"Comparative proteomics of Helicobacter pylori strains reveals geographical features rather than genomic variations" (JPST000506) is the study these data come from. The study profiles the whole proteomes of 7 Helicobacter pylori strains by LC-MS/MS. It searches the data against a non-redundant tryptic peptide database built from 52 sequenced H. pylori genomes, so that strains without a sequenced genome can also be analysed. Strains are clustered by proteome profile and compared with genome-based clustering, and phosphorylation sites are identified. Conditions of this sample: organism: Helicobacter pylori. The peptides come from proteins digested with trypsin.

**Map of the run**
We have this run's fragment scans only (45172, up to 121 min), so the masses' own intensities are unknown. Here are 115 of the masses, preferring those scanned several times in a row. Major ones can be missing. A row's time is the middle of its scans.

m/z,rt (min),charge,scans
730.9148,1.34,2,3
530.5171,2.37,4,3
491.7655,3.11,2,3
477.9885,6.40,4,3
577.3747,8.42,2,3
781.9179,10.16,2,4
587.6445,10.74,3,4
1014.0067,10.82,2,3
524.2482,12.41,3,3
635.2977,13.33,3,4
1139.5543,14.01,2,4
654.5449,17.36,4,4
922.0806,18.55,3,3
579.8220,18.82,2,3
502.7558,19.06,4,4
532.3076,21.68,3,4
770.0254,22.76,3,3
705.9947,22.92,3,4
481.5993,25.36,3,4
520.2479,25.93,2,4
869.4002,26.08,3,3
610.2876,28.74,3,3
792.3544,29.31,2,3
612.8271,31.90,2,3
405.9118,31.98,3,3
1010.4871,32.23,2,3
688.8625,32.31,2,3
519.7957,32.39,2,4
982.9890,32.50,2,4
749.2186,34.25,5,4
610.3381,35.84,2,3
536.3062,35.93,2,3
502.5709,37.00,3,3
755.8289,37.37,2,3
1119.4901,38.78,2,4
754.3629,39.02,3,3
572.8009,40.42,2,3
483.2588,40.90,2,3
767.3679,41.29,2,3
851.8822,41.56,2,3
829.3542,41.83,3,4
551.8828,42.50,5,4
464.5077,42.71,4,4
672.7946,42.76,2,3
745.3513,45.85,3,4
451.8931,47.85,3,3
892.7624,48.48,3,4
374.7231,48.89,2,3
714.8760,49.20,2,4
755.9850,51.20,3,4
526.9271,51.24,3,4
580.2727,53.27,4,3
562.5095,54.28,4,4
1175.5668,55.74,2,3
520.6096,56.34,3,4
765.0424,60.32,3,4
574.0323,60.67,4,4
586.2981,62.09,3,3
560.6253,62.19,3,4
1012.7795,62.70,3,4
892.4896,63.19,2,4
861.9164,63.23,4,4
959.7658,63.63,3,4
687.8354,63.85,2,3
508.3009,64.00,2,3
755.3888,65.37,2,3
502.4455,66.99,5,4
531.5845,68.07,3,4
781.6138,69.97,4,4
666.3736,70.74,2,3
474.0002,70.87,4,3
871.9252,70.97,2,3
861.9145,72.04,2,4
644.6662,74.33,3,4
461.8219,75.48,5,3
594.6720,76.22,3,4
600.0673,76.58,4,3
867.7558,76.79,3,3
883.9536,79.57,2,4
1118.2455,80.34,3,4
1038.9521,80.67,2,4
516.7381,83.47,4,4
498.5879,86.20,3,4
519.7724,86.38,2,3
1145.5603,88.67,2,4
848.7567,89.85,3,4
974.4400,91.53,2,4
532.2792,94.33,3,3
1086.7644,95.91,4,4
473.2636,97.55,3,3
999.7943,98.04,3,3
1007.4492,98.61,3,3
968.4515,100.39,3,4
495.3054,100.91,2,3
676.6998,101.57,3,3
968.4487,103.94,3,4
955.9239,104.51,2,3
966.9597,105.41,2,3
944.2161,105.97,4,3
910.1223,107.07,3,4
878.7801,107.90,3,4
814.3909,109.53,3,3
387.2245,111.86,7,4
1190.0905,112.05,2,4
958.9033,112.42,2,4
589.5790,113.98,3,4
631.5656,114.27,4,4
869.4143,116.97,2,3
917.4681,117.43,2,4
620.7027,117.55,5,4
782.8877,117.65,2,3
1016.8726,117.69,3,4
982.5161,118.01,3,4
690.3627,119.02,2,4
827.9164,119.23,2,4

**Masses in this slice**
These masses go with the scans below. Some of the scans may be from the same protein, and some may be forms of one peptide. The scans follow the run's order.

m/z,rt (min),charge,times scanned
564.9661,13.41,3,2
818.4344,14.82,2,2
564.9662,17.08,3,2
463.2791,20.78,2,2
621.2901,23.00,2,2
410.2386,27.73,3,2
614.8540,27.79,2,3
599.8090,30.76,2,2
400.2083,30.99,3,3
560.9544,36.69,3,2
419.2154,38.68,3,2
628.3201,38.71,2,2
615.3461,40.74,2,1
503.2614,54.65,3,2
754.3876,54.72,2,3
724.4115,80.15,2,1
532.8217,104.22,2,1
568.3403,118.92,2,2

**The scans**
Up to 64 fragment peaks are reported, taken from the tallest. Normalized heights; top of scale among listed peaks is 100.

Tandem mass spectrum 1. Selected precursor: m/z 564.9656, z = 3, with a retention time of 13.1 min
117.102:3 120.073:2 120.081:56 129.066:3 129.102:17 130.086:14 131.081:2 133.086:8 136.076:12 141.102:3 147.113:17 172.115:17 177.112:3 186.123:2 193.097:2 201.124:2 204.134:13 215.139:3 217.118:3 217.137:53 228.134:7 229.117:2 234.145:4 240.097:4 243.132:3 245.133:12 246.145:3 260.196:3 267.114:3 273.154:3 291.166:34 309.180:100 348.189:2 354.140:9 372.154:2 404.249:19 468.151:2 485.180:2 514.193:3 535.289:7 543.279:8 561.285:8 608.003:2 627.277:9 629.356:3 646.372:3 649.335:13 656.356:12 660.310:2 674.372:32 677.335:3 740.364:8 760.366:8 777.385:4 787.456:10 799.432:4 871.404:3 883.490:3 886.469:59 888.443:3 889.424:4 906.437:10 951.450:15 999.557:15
Assignments:
y1	204.134
y2	291.166
y3	404.249
y4	535.289
y5	649.335
y6	777.385
y7	906.437
b5	561.285
b6	674.372
b7	787.456
y1-H2O	186.123
y2-H2O	273.154
y6-NH3	760.366
b5-H2O	543.279
b6-H2O	656.356
a6	646.372
internal-EQN-H2O	354.140
internal-EQN	372.154
Assignment: KTETTLIEQNMLSK[Carbamidomethyl]
Estimated confidence: more likely than not, 65%
Other contenders: other - less likely, 35%
Source protein: UPF0174 protein HP_1588 (HP_1588, O26107) (or a close relative), if the peptide is right

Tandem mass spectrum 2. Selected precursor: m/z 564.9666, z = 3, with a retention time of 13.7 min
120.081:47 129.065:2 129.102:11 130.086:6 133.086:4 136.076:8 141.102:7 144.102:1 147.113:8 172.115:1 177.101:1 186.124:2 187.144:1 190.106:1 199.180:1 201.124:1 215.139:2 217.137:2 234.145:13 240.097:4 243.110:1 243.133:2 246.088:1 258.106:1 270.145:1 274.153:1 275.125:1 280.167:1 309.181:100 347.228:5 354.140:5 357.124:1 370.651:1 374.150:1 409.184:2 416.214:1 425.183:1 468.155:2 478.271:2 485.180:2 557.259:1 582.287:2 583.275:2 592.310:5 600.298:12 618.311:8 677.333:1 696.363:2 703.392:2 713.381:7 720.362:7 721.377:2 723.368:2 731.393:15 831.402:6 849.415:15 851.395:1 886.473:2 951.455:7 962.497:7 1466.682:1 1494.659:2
Assignments:
y1	147.113
y2	234.145
y3	347.228
y4	478.271
y5	592.310
y7	849.415
y8	962.497
b1	186.124
b3	416.214
b5	618.311
b6	731.393
y1-H2O	129.102
y1-NH3	130.086
y7-H2O	831.402
b2-NH3	270.145
b5-H2O	600.298
b6-H2O	713.381
b12-H2O(2+)	721.377
internal-QNM	374.150
Assignment: [Carbamidomethyl]-KTETTLIEQNMLSK
Estimated confidence: more likely than not, 70%
Other contenders: K[Carbamidomethyl]TETTLIEQNMLSK - less likely, 5%; other - less likely, 25%
Same sequence; the site is what is uncertain.
Source protein: UPF0174 protein HP_1588 (HP_1588, O26107) (or a close relative), if the peptide is right

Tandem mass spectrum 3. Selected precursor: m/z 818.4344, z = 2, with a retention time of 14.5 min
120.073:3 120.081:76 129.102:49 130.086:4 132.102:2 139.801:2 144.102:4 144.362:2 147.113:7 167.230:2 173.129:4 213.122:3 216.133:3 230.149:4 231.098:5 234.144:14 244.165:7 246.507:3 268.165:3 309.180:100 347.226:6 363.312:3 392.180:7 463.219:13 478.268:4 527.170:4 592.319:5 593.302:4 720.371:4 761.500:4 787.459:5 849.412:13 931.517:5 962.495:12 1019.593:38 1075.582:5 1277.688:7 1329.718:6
Assignments:
y1	147.113
y2	234.144
y3	347.226
y4	478.268
y5	592.319
y6	720.371
y7	849.412
y8	962.495
y9	1075.582
y11	1277.688
b2	230.149
b7	787.459
y1-H2O	129.102
y1-NH3	130.086
y2-H2O	216.133
b2-NH3	213.122
Assignment: KTETTLIEQNMLSK
Estimated confidence: almost certain, 99%
Other contenders: nothing close
Source protein: UPF0174 protein HP_1588 (HP_1588, O26107) (or a close relative)

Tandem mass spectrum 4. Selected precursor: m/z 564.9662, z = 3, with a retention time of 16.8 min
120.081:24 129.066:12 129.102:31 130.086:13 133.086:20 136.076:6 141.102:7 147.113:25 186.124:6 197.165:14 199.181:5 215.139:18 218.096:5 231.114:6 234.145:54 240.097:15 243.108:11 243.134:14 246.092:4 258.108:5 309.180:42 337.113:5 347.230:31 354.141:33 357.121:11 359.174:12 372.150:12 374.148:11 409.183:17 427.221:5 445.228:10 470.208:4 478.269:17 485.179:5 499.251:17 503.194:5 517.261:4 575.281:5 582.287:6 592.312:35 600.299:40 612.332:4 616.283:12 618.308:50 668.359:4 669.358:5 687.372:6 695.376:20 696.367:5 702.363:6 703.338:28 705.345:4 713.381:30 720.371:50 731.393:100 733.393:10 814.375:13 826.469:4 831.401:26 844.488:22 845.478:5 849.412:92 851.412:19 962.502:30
Compared with scan 3, the neutral mass is about 57.02 Da heavier. Recurring here: that scan's y1, y2, y3, y4, y5, y6, y7 and y8.
Assignments:
y1	147.113
y2	234.145
y3	347.230
y4	478.269
y5	592.312
y6	720.371
y7	849.412
y8	962.502
b1	186.124
b4	517.261
b5	618.308
b6	731.393
y1-H2O	129.102
y1-NH3	130.086
y5-NH3	575.281
y6-H2O	702.363
y6-NH3	703.338
y7-H2O	831.401
b4-H2O	499.251
b5-H2O	600.299
b6-H2O	713.381
b7-H2O	826.469
internal-TL	215.139
internal-NM-CO	218.096
internal-EQ-H2O	240.097
internal-QN	243.108
internal-IE	243.134
internal-NM	246.092
internal-EQ	258.108
internal-EQN-H2O	354.141
internal-NML	359.174
internal-EQN	372.150
internal-QNM	374.148
internal-ETTL	445.228
internal-EQNM	503.194
Assignment: [Carbamidomethyl]-KTETTLIEQNMLSK
Estimated confidence: highly likely, 85%
Other contenders: K[Carbamidomethyl]TETTLIEQNMLSK - less likely, 5%
Same sequence; the site is what is uncertain.
Source protein: UPF0174 protein HP_1588 (HP_1588, O26107) (or a close relative)

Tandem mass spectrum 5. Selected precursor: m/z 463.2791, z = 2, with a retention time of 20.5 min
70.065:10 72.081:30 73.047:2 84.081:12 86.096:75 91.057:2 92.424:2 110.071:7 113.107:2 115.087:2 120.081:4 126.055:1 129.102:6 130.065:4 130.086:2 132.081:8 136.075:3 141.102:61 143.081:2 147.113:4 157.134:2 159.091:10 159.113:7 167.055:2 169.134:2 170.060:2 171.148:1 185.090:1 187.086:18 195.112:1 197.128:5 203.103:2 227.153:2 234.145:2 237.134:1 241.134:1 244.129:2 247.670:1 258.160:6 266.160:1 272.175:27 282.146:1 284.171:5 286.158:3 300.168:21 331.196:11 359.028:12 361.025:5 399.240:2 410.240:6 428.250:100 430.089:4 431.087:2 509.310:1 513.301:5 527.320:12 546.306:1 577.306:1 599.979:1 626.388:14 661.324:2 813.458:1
Assignments:
y1	147.113
y2	234.145
y3	331.196
y4	428.250
y5	527.320
y6	626.388
b2	300.168
b3	399.240
y1-H2O	129.102
y1-NH3	130.086
y4-H2O	410.240
y5-H2O	509.310
a2	272.175
internal-VP-CO	169.134
internal-PP	195.112
internal-VP	197.128
internal-WV-CO	258.160
internal-PPS	282.146
internal-WV	286.158
Imm-P	70.065
Imm-V	72.081
Imm-K-NH3	84.081
Imm-L/I	86.096
Imm-W	159.091
Assignment: LWVVPPSK
Estimated confidence: almost certain, 99%
Other contenders: nothing close
Source protein: Aconitate hydratase B (acnB, P56418)

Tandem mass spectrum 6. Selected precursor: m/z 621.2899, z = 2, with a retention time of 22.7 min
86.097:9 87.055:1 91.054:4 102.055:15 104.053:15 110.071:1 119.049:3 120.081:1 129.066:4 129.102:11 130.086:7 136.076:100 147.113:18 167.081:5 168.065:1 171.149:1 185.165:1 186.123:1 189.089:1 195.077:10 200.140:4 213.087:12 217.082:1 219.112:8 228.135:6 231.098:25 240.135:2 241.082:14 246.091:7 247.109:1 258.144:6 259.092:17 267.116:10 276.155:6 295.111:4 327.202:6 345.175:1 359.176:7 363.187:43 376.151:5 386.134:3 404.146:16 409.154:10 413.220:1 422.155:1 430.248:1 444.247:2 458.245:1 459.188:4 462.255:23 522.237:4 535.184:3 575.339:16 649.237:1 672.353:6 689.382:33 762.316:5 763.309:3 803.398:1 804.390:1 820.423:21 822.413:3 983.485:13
Assignments:
y1	147.113
y2	276.155
y3	363.187
y4	462.255
y5	575.339
y6	689.382
y7	820.423
y8	983.485
b2	259.092
b3	422.155
y1-H2O	129.102
y1-NH3	130.086
y2-H2O	258.144
y3-H2O	345.175
y4-H2O	444.247
y6-NH3	672.353
y7-NH3	803.398
b2-H2O	241.082
b3-H2O	404.146
b4-H2O	535.184
b6-H2O	762.316
a1	102.055
a2	231.098
internal-SE-CO	189.089
internal-NL-CO	200.140
internal-SE	217.082
internal-NL	228.135
internal-MN	246.091
internal-YM-CO	267.116
internal-YM	295.111
internal-NLV	327.202
internal-MNL	359.176
internal-YMN	409.154
internal-MNLV	458.245
internal-YMNL	522.237
Imm-L/I	86.097
Imm-N	87.055
Imm-M	104.053
Imm-Y	136.076
Assignment: EEYMNLVSEK
Estimated confidence: almost certain, 99%
Other contenders: nothing close
Source protein: Aconitate hydratase B (acnB, P56418)

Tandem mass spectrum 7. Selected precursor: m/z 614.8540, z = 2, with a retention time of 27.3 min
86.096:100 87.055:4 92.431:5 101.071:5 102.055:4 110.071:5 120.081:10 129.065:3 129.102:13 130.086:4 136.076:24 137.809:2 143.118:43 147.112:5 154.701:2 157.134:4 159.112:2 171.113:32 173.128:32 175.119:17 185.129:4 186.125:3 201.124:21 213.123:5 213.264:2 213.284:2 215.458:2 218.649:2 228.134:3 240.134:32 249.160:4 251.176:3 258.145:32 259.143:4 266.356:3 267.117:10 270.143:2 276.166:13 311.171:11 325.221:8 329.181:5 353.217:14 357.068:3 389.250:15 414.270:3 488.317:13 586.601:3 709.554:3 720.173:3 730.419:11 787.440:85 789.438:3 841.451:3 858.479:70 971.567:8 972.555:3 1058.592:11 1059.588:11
Assignments:
y1	175.119
y2	276.166
y3	389.250
y4	488.317
y6	730.419
y7	787.440
y8	858.479
y9	971.567
y10	1058.592
b2	171.113
b3	258.145
y8-NH3	841.451
b3-H2O	240.134
b4-H2O	353.217
a2	143.118
internal-AG	129.065
internal-LA-CO	157.134
internal-LS-CO	173.128
internal-LA	185.129
internal-LS	201.124
internal-QV	228.134
internal-SLAG	329.181
Imm-L/I	86.096
Imm-N	87.055
Imm-Q	101.071
y10 M+1	1059.588
Assignment: GLSLAGNQVLTR
Estimated confidence: almost certain, 99%
Other contenders: nothing close
Source protein: UPF0174 protein HP_1588 (HP_1588, O26107) (or a close relative)

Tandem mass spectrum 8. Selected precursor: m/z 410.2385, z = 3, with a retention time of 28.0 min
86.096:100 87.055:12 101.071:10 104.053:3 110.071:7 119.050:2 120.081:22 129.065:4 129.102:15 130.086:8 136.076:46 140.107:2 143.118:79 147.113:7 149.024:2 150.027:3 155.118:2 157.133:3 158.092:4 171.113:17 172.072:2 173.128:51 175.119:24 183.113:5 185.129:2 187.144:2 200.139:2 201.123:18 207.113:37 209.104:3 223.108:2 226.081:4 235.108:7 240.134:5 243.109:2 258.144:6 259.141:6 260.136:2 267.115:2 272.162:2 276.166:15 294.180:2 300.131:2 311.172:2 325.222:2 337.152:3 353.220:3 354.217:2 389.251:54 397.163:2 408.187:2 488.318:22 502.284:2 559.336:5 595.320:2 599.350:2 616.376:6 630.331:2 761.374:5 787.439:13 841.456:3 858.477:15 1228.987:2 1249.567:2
Same neutral mass as scan 7, at another charge. Shared peaks include scan 7's b2, b3, y1, y2, y3, y4, y7 and y8.
Assignments:
y1	175.119
y2	276.166
y3	389.251
y4	488.318
y5	616.376
y7	787.439
y8	858.477
b2	171.113
b3	258.144
y1-NH3	158.092
y2-NH3	259.141
y5-NH3	599.350
y8-NH3	841.456
b3-H2O	240.134
b4-H2O	353.220
b7-H2O	595.320
a2	143.118
internal-AG	129.065
internal-LA-CO	157.133
internal-GN	172.072
internal-LS-CO	173.128
internal-LS-H2O	183.113
internal-LA	185.129
internal-LS	201.123
internal-NQ	243.109
internal-SLA	272.162
internal-GNQ	300.131
Imm-L/I	86.096
Imm-N	87.055
Imm-Q	101.071
Assignment: GLSLAGNQVLTR
Estimated confidence: almost certain, 99%
Other contenders: nothing close
Source protein: UPF0174 protein HP_1588 (HP_1588, O26107) (or a close relative)

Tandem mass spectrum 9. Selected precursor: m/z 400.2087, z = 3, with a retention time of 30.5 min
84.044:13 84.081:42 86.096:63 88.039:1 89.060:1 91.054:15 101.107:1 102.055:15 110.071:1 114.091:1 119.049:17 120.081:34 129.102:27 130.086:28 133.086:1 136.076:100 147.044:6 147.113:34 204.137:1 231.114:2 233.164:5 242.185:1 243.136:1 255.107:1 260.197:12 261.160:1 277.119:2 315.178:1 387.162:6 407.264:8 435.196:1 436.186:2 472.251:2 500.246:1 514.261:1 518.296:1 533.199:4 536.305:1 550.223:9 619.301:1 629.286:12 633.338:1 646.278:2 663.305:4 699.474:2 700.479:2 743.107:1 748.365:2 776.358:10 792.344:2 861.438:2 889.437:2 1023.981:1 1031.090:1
Assignments:
y1	147.113
y2	260.197
y3	407.264
y3(2+)	204.137
y4	536.305
b3	435.196
b4	550.223
b5	663.305
b6	792.344
y1-H2O	129.102
y1-NH3	130.086
y2-H2O	242.185
y4-H2O	518.296
b4-NH3	533.199
b5-NH3	646.278
internal-FL-CO	233.164
internal-FL	261.160
internal-EF	277.119
internal-DRD	387.162
internal-DRDL	500.246
internal-RDLE	514.261
Imm-E-H2O	84.044
Imm-K-NH3	84.081
Imm-L/I	86.096
Imm-D	88.039
Imm-K	101.107
Imm-E	102.055
Imm-F	120.081
Imm-Y	136.076
Assignment: YDRDLEFLK
Estimated confidence: almost certain, 99%
Other contenders: nothing close
Source protein: UPF0174 protein HP_1588 (HP_1588, O26107) (or a close relative)

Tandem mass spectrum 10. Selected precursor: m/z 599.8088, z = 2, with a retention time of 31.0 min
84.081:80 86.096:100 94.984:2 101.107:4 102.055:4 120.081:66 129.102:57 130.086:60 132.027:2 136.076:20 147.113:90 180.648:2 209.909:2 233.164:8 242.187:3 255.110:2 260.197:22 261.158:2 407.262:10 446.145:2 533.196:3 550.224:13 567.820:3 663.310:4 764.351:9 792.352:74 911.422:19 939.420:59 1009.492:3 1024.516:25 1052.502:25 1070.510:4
The same neutral mass as scan 9, in a different charge state. Recurring here: that scan's b4, b5, b6, y1, y2 and y3.
Assignments:
y1	147.113
y2	260.197
y3	407.262
b4	550.224
b5	663.310
b6	792.352
b7	939.420
b8	1052.502
y1-H2O	129.102
y1-NH3	130.086
y2-H2O	242.187
b4-NH3	533.196
a7	911.422
internal-FL-CO	233.164
internal-FL	261.158
Imm-K-NH3	84.081
Imm-L/I	86.096
Imm-K	101.107
Imm-E	102.055
Imm-F	120.081
Imm-Y	136.076
Assignment: YDRDLEFLK
Estimated confidence: almost certain, 99%
Other contenders: nothing close
Source protein: UPF0174 protein HP_1588 (HP_1588, O26107) (or a close relative)

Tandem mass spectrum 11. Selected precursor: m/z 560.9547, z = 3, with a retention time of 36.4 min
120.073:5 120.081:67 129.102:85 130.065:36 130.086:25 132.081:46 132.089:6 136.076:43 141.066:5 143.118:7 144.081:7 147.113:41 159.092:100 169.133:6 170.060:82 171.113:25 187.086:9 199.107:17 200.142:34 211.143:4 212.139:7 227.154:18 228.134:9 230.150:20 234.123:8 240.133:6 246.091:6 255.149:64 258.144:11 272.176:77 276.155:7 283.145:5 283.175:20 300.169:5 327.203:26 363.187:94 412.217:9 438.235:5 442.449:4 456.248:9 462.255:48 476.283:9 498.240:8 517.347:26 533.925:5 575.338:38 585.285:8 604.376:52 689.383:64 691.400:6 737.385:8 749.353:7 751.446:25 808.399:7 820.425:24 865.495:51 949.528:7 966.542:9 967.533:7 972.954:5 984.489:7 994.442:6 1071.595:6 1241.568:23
Compared with scan 6, this peptide measures about 439.28 Da heavier. Recurring here: scan 6's y1, y2, y3, y4, y5, y6 and y7.
Assignments:
y1	147.113
y2	276.155
y3	363.187
y4	462.255
y5	575.338
y6	689.383
y7	820.425
y10	1241.568
b2	211.143
y1-H2O	129.102
y1-NH3	130.086
y2-H2O	258.144
internal-PTK	327.203
internal-PTKEE	585.285
Imm-Y	136.076
Assignment: IPTKEEYMNLVSEK
Estimated confidence: almost certain, 99%
Other contenders: nothing close
Source protein: Aconitate hydratase B (acnB, P56418)

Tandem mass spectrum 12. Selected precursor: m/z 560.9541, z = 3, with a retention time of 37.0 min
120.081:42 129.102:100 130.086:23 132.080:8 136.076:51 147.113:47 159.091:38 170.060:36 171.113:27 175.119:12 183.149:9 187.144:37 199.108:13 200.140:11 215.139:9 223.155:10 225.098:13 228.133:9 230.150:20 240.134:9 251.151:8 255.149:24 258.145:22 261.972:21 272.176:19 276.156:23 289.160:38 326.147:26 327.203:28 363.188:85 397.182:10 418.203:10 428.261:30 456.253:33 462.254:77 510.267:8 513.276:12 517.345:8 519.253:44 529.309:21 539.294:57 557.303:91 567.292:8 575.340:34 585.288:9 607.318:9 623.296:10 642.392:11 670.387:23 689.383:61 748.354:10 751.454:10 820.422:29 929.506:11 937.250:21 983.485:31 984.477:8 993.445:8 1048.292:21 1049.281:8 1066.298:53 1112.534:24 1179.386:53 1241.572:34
The same precursor as scan 11. Shared peaks include that scan's y1, y2, y3, y4, y5, y6, y7 and y10.
Assignments:
y1	147.113
y2	276.156
y3	363.188
y4	462.254
y5	575.340
y6	689.383
y7	820.422
y8	983.485
y9	1112.534
y10	1241.572
y1-H2O	129.102
y1-NH3	130.086
y2-H2O	258.145
a2	183.149
internal-PTK	327.203
internal-PTKEE	585.288
internal-PTKEEY	748.354
Imm-Y	136.076
Assignment: IPTKEEYMNLVSEK
Estimated confidence: almost certain, 99%
Other contenders: nothing close
Source protein: Aconitate hydratase B (acnB, P56418)

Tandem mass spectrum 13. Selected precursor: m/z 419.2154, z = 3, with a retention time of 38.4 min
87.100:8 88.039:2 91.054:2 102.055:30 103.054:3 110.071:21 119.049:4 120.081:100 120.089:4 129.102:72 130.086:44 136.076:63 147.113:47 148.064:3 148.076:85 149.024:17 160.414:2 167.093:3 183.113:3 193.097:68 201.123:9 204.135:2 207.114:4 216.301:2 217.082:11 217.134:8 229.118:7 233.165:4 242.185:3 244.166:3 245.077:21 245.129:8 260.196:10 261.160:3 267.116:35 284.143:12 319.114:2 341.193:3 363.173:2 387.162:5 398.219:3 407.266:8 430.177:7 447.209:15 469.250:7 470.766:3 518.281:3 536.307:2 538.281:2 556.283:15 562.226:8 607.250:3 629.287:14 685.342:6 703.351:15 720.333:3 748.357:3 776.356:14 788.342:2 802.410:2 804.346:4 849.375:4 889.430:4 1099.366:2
Relative to scan 9, the neutral mass is about 57.02 Da heavier. The peaks in common include scan 9's y1, y2, y3, y3(2+) and y4. Shifted by that mass: scan 9's b4 to 607.250, b5 to 720.333, b6 to 849.375.
Assignments:
y1	147.113
y2	260.196
y3	407.266
y3(2+)	204.135
y4	536.307
y8(2+)	518.281
b4	607.250
b5	720.333
b6	849.375
y1-H2O	129.102
y1-NH3	130.086
y2-H2O	242.185
a1	193.097
internal-DL-CO	201.123
internal-DL	229.118
internal-FL-CO	233.165
internal-FL	261.160
internal-DRD	387.162
Imm-D	88.039
Imm-E	102.055
Imm-F	120.081
Imm-Y	136.076
Assignment: [Carbamidomethyl]-YDRDLEFLK
Estimated confidence: more likely than not, 75%
Other contenders: other - less likely, 25%
Source protein: UPF0174 protein HP_1588 (HP_1588, O26107) (or a close relative), if the peptide is right

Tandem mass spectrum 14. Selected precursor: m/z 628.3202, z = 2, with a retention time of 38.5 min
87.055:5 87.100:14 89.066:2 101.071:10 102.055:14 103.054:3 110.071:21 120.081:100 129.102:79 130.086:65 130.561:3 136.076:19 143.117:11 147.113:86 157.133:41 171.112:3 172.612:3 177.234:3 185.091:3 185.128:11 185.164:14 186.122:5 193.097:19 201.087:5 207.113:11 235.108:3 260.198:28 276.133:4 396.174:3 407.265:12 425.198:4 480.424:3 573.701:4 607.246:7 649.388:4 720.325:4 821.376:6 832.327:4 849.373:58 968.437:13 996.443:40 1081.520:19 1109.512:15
Relative to scan 9, this peptide measures about 57.02 Da heavier. The peaks in common include scan 9's y1, y2 and y3. Moved by the same mass: scan 9's b4 to 607.246, b5 to 720.325, b6 to 849.373.
Assignments:
y1	147.113
y2	260.198
y3	407.265
y5	649.388
b4	607.246
b5	720.325
b6	849.373
b6(2+)	425.198
b7	996.443
b8	1109.512
y1-H2O	129.102
y1-NH3	130.086
a1	193.097
a6	821.376
Imm-E	102.055
Imm-F	120.081
Imm-Y	136.076
Assignment: [Carbamidomethyl]-YDRDLEFLK
Estimated confidence: about even, 50%
Other contenders: YD[Carbamidomethyl]RDLEFLK - less likely, 10%; YDRD[Carbamidomethyl]LEFLK - less likely, 10%; other - less likely, 30%
Same sequence; the site is what is uncertain.
Source protein: UPF0174 protein HP_1588 (HP_1588, O26107) (or a close relative), if the peptide is right

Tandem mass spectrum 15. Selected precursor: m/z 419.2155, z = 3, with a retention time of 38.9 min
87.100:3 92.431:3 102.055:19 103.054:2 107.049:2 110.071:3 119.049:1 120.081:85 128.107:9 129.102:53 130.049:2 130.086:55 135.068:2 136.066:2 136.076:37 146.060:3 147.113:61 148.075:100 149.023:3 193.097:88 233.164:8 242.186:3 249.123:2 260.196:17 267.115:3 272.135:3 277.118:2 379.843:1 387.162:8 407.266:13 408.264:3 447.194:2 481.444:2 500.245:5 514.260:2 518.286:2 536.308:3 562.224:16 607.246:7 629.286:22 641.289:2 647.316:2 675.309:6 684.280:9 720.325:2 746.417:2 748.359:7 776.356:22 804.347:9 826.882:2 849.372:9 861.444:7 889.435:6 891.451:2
Compared with scan 9, the neutral mass is about 57.02 Da heavier. Shared peaks include scan 9's y1, y2, y3 and y4. Moved by the same mass: scan 9's b4 to 607.246, b5 to 720.325, b6 to 849.372.
Assignments:
y1	147.113
y2	260.196
y3	407.266
y4	536.308
b4	607.246
b5	720.325
b6	849.372
y1-H2O	129.102
y1-NH3	130.086
y2-H2O	242.186
y6-H2O	746.417
a1	193.097
internal-EF-CO	249.123
internal-DR	272.135
internal-EF	277.118
internal-DRD	387.162
internal-DRDL	500.245
internal-RDLE	514.260
Imm-E	102.055
Imm-F	120.081
Imm-Y	136.076
Assignment: [Carbamidomethyl]-YDRDLEFLK
Estimated confidence: about even, 50%
Other contenders: YD[Carbamidomethyl]RDLEFLK - less likely, 10%; YDRD[Carbamidomethyl]LEFLK - less likely, 10%; other - less likely, 30%
Same sequence; the site is what is uncertain.
Source protein: UPF0174 protein HP_1588 (HP_1588, O26107) (or a close relative), if the peptide is right

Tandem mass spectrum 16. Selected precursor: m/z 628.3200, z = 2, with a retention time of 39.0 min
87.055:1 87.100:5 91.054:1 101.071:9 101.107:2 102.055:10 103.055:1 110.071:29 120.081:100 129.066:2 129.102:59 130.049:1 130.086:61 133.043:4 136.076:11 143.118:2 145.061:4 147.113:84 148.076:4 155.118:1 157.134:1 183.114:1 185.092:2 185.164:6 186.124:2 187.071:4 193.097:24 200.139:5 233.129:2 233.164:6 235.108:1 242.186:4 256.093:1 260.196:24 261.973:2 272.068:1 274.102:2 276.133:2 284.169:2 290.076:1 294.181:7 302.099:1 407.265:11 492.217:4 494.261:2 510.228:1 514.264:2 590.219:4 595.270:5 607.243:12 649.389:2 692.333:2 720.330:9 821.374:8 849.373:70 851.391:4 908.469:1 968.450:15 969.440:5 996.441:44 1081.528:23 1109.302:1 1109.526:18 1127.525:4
Compared with scan 9, this peptide measures about 57.02 Da heavier. Recurring here: scan 9's y1, y2 and y3. Moved by the same mass: that scan's b3 to 492.217, b4 to 607.243, b5 to 720.330, b6 to 849.373.
Assignments:
y1	147.113
y2	260.196
y3	407.265
y5	649.389
b3	492.217
b4	607.243
b5	720.330
b6	849.373
b7	996.441
b8	1109.526
y1-H2O	129.102
y1-NH3	130.086
y2-H2O	242.186
b4-NH3	590.219
a1	193.097
a5	692.333
a6	821.374
a7	968.450
a8	1081.528
internal-RDLE	514.264
Imm-K	101.107
Imm-E	102.055
Imm-F	120.081
Imm-Y	136.076
Assignment: [Carbamidomethyl]-YDRDLEFLK
Estimated confidence: more likely than not, 65%
Other contenders: YD[Carbamidomethyl]RDLEFLK - less likely, 10%; other - less likely, 25%
Same sequence; the site is what is uncertain.
Source protein: UPF0174 protein HP_1588 (HP_1588, O26107) (or a close relative), if the peptide is right

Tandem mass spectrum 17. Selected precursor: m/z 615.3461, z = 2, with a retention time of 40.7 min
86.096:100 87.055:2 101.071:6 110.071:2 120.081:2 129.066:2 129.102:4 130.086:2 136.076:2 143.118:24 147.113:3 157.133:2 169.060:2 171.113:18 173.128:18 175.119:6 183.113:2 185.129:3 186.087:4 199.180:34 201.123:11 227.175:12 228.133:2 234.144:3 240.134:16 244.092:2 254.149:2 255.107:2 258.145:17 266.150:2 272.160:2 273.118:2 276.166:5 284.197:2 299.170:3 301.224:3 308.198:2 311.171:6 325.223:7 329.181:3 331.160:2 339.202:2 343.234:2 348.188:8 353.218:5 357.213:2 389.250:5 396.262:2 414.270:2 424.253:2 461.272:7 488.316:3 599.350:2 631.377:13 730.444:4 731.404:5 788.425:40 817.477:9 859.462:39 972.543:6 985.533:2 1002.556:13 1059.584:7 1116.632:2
Assignments:
y1	175.119
y2	276.166
y3	389.250
y4	488.316
y6	731.404
y7	788.425
y8	859.462
y9	972.543
y10	1059.584
b2	171.113
b3	258.145
y5-NH3	599.350
b3-H2O	240.134
b4-H2O	353.218
b5-H2O	424.253
a2	143.118
internal-AG	129.066
internal-LA-CO	157.133
internal-LS-CO	173.128
internal-LS-H2O	183.113
internal-LA	185.129
internal-LS	201.123
internal-QV	228.133
internal-DQ	244.092
internal-SLA-H2O	254.149
internal-SLA	272.160
internal-SLAG	329.181
Imm-L/I	86.096
Imm-Q	101.071
Assignment: GLSLAGDQVLTR
Estimated confidence: almost certain, 99%
Other contenders: nothing close
Source protein: UPF0174 protein HP_1588 (HP_1588, O26107) (or a close relative)
Apparently also in the isolation window: ILGQSVGLLNSK (2+, m/z 614.87): y1 147.113, b2 227.175, y2 234.144, b3 284.197, y3 348.188, y4 461.272, y6 631.377, y7 730.444, y8 817.477, y10 1002.556

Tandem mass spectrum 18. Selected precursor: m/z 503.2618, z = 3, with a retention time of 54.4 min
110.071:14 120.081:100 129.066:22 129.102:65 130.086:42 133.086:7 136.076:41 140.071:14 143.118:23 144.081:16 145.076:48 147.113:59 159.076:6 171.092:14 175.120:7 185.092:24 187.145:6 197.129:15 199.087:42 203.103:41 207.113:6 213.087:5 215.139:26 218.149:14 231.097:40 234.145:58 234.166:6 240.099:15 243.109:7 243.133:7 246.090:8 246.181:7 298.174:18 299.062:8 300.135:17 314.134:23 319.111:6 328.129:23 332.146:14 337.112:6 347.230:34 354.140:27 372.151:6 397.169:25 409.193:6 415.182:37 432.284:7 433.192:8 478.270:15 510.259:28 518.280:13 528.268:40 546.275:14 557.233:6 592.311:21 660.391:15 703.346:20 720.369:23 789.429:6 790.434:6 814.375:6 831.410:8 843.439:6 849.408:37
Relative to scan 3, the neutral mass is about 128.09 Da lighter. Shared peaks include that scan's y1, y2, y3, y4, y5, y6 and y7.
Assignments:
y1	147.113
y2	234.145
y3	347.230
y4	478.270
y5	592.311
y6	720.369
y7	849.408
b2	231.097
b3	332.146
b4	433.192
b5	546.275
y1-H2O	129.102
y1-NH3	130.086
y6-NH3	703.346
y7-H2O	831.410
b2-H2O	213.087
b3-H2O	314.134
b4-H2O	415.182
b5-H2O	528.268
a2	203.103
a5	518.280
internal-TL-CO	187.145
internal-TL-H2O	197.129
internal-TL	215.139
internal-QN	243.109
internal-IE	243.133
internal-NM	246.090
internal-EQN-H2O	354.140
internal-EQN	372.151
Assignment: TETTLIEQNMLSK
Estimated confidence: almost certain, 99%
Other contenders: nothing close
Source protein: UPF0174 protein HP_1588 (HP_1588, O26107) (or a close relative)

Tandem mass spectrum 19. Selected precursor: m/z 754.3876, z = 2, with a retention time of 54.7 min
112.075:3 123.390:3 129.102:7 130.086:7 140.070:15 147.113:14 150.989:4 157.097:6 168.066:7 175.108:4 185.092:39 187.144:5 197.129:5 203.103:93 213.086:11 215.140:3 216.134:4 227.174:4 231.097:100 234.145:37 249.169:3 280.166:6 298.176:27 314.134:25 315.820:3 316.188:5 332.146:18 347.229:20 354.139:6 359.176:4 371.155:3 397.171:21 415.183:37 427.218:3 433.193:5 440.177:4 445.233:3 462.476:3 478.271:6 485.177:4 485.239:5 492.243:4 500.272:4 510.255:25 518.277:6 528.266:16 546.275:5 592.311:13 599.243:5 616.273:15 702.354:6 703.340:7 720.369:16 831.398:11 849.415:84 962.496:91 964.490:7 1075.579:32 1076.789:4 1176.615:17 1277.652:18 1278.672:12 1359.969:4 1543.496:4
Same neutral mass as scan 18, in a different charge state and at about the same time. Recurring here: that scan's b5, y1, y2, y3, y4, y5, y6 and y7.
Assignments:
y1	147.113
y2	234.145
y3	347.229
y4	478.271
y5	592.311
y6	720.369
y7	849.415
y8	962.496
y9	1075.579
y10	1176.615
b2	231.097
b3	332.146
b4	433.193
b5	546.275
y1-H2O	129.102
y1-NH3	130.086
y2-H2O	216.134
y6-H2O	702.354
y6-NH3	703.340
y7-H2O	831.398
b2-H2O	213.086
b3-H2O	314.134
b4-H2O	415.183
b5-H2O	528.266
a2	203.103
internal-TL-CO	187.144
internal-TL-H2O	197.129
internal-TL	215.140
internal-LI	227.174
internal-TTL-H2O	298.176
internal-TTL	316.188
internal-NML	359.176
Assignment: TETTLIEQNMLSK
Estimated confidence: almost certain, 99%
Other contenders: nothing close
Source protein: UPF0174 protein HP_1588 (HP_1588, O26107) (or a close relative)

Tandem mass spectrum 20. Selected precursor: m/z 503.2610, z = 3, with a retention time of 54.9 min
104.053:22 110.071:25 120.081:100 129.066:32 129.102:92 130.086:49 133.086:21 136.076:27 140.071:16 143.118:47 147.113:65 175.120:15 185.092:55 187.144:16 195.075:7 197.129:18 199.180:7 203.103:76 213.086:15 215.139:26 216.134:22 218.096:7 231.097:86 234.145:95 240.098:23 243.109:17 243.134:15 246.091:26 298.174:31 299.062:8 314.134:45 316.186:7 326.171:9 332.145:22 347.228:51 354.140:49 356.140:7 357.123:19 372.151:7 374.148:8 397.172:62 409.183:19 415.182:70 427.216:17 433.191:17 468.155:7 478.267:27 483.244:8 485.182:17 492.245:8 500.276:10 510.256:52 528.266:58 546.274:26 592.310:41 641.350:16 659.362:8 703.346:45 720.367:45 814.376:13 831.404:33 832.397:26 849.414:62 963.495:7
Same neutral mass as scan 19, at another charge and at about the same time. Shared peaks include that scan's b5, y1, y2, y3, y4, y5, y6 and y7.
Assignments:
y1	147.113
y2	234.145
y3	347.228
y4	478.267
y5	592.310
y6	720.367
y7	849.414
b2	231.097
b3	332.145
b4	433.191
b5	546.274
b6	659.362
y1-H2O	129.102
y1-NH3	130.086
y2-H2O	216.134
y6-NH3	703.346
y7-H2O	831.404
y7-NH3	832.397
b2-H2O	213.086
b3-H2O	314.134
b4-H2O	415.182
b5-H2O	528.266
b6-H2O	641.350
a2	203.103
internal-TL-CO	187.144
internal-TL-H2O	197.129
internal-TL	215.139
internal-NM-CO	218.096
internal-QN	243.109
internal-IE	243.134
internal-NM	246.091
internal-TTL-H2O	298.174
internal-TTL	316.186
internal-EQN-H2O	354.140
internal-EQN	372.151
internal-QNM	374.148
Imm-M	104.053
Assignment: TETTLIEQNMLSK
Estimated confidence: almost certain, 99%
Other contenders: nothing close
Source protein: UPF0174 protein HP_1588 (HP_1588, O26107) (or a close relative)

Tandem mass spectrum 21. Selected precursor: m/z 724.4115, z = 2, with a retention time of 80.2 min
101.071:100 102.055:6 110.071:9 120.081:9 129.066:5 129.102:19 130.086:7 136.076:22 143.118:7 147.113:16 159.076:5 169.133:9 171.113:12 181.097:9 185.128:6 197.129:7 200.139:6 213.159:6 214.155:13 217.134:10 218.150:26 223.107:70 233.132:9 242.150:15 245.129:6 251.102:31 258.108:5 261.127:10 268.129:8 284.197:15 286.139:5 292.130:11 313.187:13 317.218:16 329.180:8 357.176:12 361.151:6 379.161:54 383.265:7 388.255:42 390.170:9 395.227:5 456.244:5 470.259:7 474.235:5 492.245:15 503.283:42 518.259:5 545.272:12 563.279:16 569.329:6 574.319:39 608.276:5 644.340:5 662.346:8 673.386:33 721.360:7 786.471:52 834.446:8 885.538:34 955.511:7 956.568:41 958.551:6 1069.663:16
Assignments:
y1	147.113
y2	218.150
y3	317.218
y4	388.255
y5	503.283
y6	574.319
y7	673.386
y8	786.471
y9	885.538
y10	956.568
y11	1069.663
b2	251.102
b3	379.161
b4	492.245
b5	563.279
b6	662.346
y1-H2O	129.102
y1-NH3	130.086
y2-H2O	200.139
b3-H2O	361.151
b4-H2O	474.235
b5-H2O	545.272
b6-H2O	644.340
a2	223.107
internal-AV-CO	143.118
internal-AV	171.113
internal-LA	185.128
internal-VI	213.159
internal-QL-CO	214.155
internal-QL	242.150
internal-ADA	258.108
internal-LAV	284.197
internal-VAD	286.139
internal-YQ	292.130
internal-QLA	313.187
internal-VADA	357.176
internal-AVIV	383.265
Imm-Q	101.071
Imm-Y	136.076
Assignment: SYQLAVIVADAVAK
Estimated confidence: almost certain, 99%
Other contenders: nothing close
Source protein: UPF0174 protein HP_1588 (HP_1588, O26107) (or a close relative)

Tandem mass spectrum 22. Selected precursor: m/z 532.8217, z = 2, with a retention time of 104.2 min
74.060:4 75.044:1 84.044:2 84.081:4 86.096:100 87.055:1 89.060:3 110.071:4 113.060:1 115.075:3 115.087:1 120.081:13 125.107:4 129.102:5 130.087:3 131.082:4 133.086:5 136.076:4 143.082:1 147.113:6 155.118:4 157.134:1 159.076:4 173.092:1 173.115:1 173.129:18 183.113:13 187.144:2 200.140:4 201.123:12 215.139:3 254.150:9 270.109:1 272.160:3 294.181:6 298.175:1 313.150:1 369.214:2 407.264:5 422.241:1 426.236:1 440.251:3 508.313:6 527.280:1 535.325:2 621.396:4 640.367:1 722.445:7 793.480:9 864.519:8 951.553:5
Assignments:
y1	147.113
y2	294.181
y3	407.264
y4	508.313
y5	621.396
y6	722.445
y7	793.480
y8	864.519
y9	951.553
b2	201.123
b3	272.160
y1-H2O	129.102
y1-NH3	130.087
b2-H2O	183.113
b3-H2O	254.150
b5-H2O	426.236
b7-H2O	640.367
a2	173.129
internal-AA-CO	115.087
internal-SA-CO	131.082
internal-AA	143.082
internal-SA	159.076
internal-AT	173.092
internal-TL-CO	187.144
internal-TL	215.139
Imm-T	74.060
Imm-K-NH3	84.081
Imm-L/I	86.096
Imm-F	120.081
Assignment: LSAATLTLFK
Estimated confidence: almost certain, 99%
Other contenders: nothing close
Source protein: UPF0174 protein HP_1588 (HP_1588, O26107) (or a close relative)

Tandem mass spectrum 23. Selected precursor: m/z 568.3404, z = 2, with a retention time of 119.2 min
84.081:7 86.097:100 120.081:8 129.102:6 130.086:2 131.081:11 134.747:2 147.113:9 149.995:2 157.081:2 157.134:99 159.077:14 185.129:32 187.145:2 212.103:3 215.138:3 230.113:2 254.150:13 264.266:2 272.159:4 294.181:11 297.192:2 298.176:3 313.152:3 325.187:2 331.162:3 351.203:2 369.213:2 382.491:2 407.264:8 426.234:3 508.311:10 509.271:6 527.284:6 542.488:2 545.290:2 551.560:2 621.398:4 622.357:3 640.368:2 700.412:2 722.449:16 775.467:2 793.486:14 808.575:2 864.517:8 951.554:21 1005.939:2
Compared with scan 22, the neutral mass is about 71.04 Da heavier. Recurring here: scan 22's y2, y3, y4, y5, y6, y7, y8 and y9. Shifted by that mass: scan 22's b2 to 272.159 (b3 here).
Assignments:
y1	147.113
y2	294.181
y3	407.264
y4	508.311
y5	621.398
y6	722.449
y7	793.486
y8	864.517
y9	951.554
b2	185.129
b3	272.159
y1-H2O	129.102
y1-NH3	130.086
y7-H2O	775.467
b3-H2O	254.150
b4-H2O	325.187
a2	157.134
internal-SA-CO	131.081
internal-SA	159.077
internal-TL-CO	187.145
internal-SAA-H2O	212.103
internal-TL	215.138
internal-SAA	230.113
internal-SAAT	331.162
Imm-K-NH3	84.081
Imm-L/I	86.097
Imm-F	120.081
Assignment: ALSAATLTLFK
Estimated confidence: almost certain, 99%
Other contenders: nothing close
Source protein: UPF0174 protein HP_1588 (HP_1588, O26107) (or a close relative)

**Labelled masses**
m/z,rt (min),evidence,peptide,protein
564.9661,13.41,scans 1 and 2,[Carbamidomethyl]-KTETTLIEQNMLSK (uncertain),"HP_1588 (or a close relative), if the peptide is right"
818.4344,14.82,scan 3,KTETTLIEQNMLSK,HP_1588 (or a close relative)
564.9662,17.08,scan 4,[Carbamidomethyl]-KTETTLIEQNMLSK (site uncertain),HP_1588 (or a close relative)
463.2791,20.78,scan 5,LWVVPPSK,acnB
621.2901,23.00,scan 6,EEYMNLVSEK,acnB
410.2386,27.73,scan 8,GLSLAGNQVLTR,HP_1588 (or a close relative)
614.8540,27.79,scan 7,GLSLAGNQVLTR,HP_1588 (or a close relative)
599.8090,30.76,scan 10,YDRDLEFLK,HP_1588 (or a close relative)
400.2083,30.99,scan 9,YDRDLEFLK,HP_1588 (or a close relative)
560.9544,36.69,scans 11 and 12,IPTKEEYMNLVSEK,acnB
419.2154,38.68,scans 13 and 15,[Carbamidomethyl]-YDRDLEFLK (uncertain),"HP_1588 (or a close relative), if the peptide is right"
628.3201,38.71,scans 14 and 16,[Carbamidomethyl]-YDRDLEFLK (uncertain),"HP_1588 (or a close relative), if the peptide is right"
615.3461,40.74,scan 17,GLSLAGDQVLTR,HP_1588 (or a close relative)
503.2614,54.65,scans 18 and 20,TETTLIEQNMLSK,HP_1588 (or a close relative)
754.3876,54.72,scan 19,TETTLIEQNMLSK,HP_1588 (or a close relative)
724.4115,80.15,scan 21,SYQLAVIVADAVAK,HP_1588 (or a close relative)
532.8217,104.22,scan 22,LSAATLTLFK,HP_1588 (or a close relative)
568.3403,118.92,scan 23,ALSAATLTLFK,HP_1588 (or a close relative)

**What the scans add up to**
- Scans 3, 4, 7, 8, 9, 10, 17, 18, 19, 20, 21, 22 and 23: 8 peptides of UPF0174 protein HP_1588 (HP_1588, O26107). These scans cover residues 5-13, 102-115, 148-158, 164-177 and 183-194 of its 253 residues. Each could also come from a close relative. Scans 1, 2, 13, 14, 15 and 16 may belong here too.
- Scans 5, 6, 11 and 12: 3 peptides of Aconitate hydratase B (acnB, P56418). These scans cover residues 732-739 and 817-830 of its 852 residues.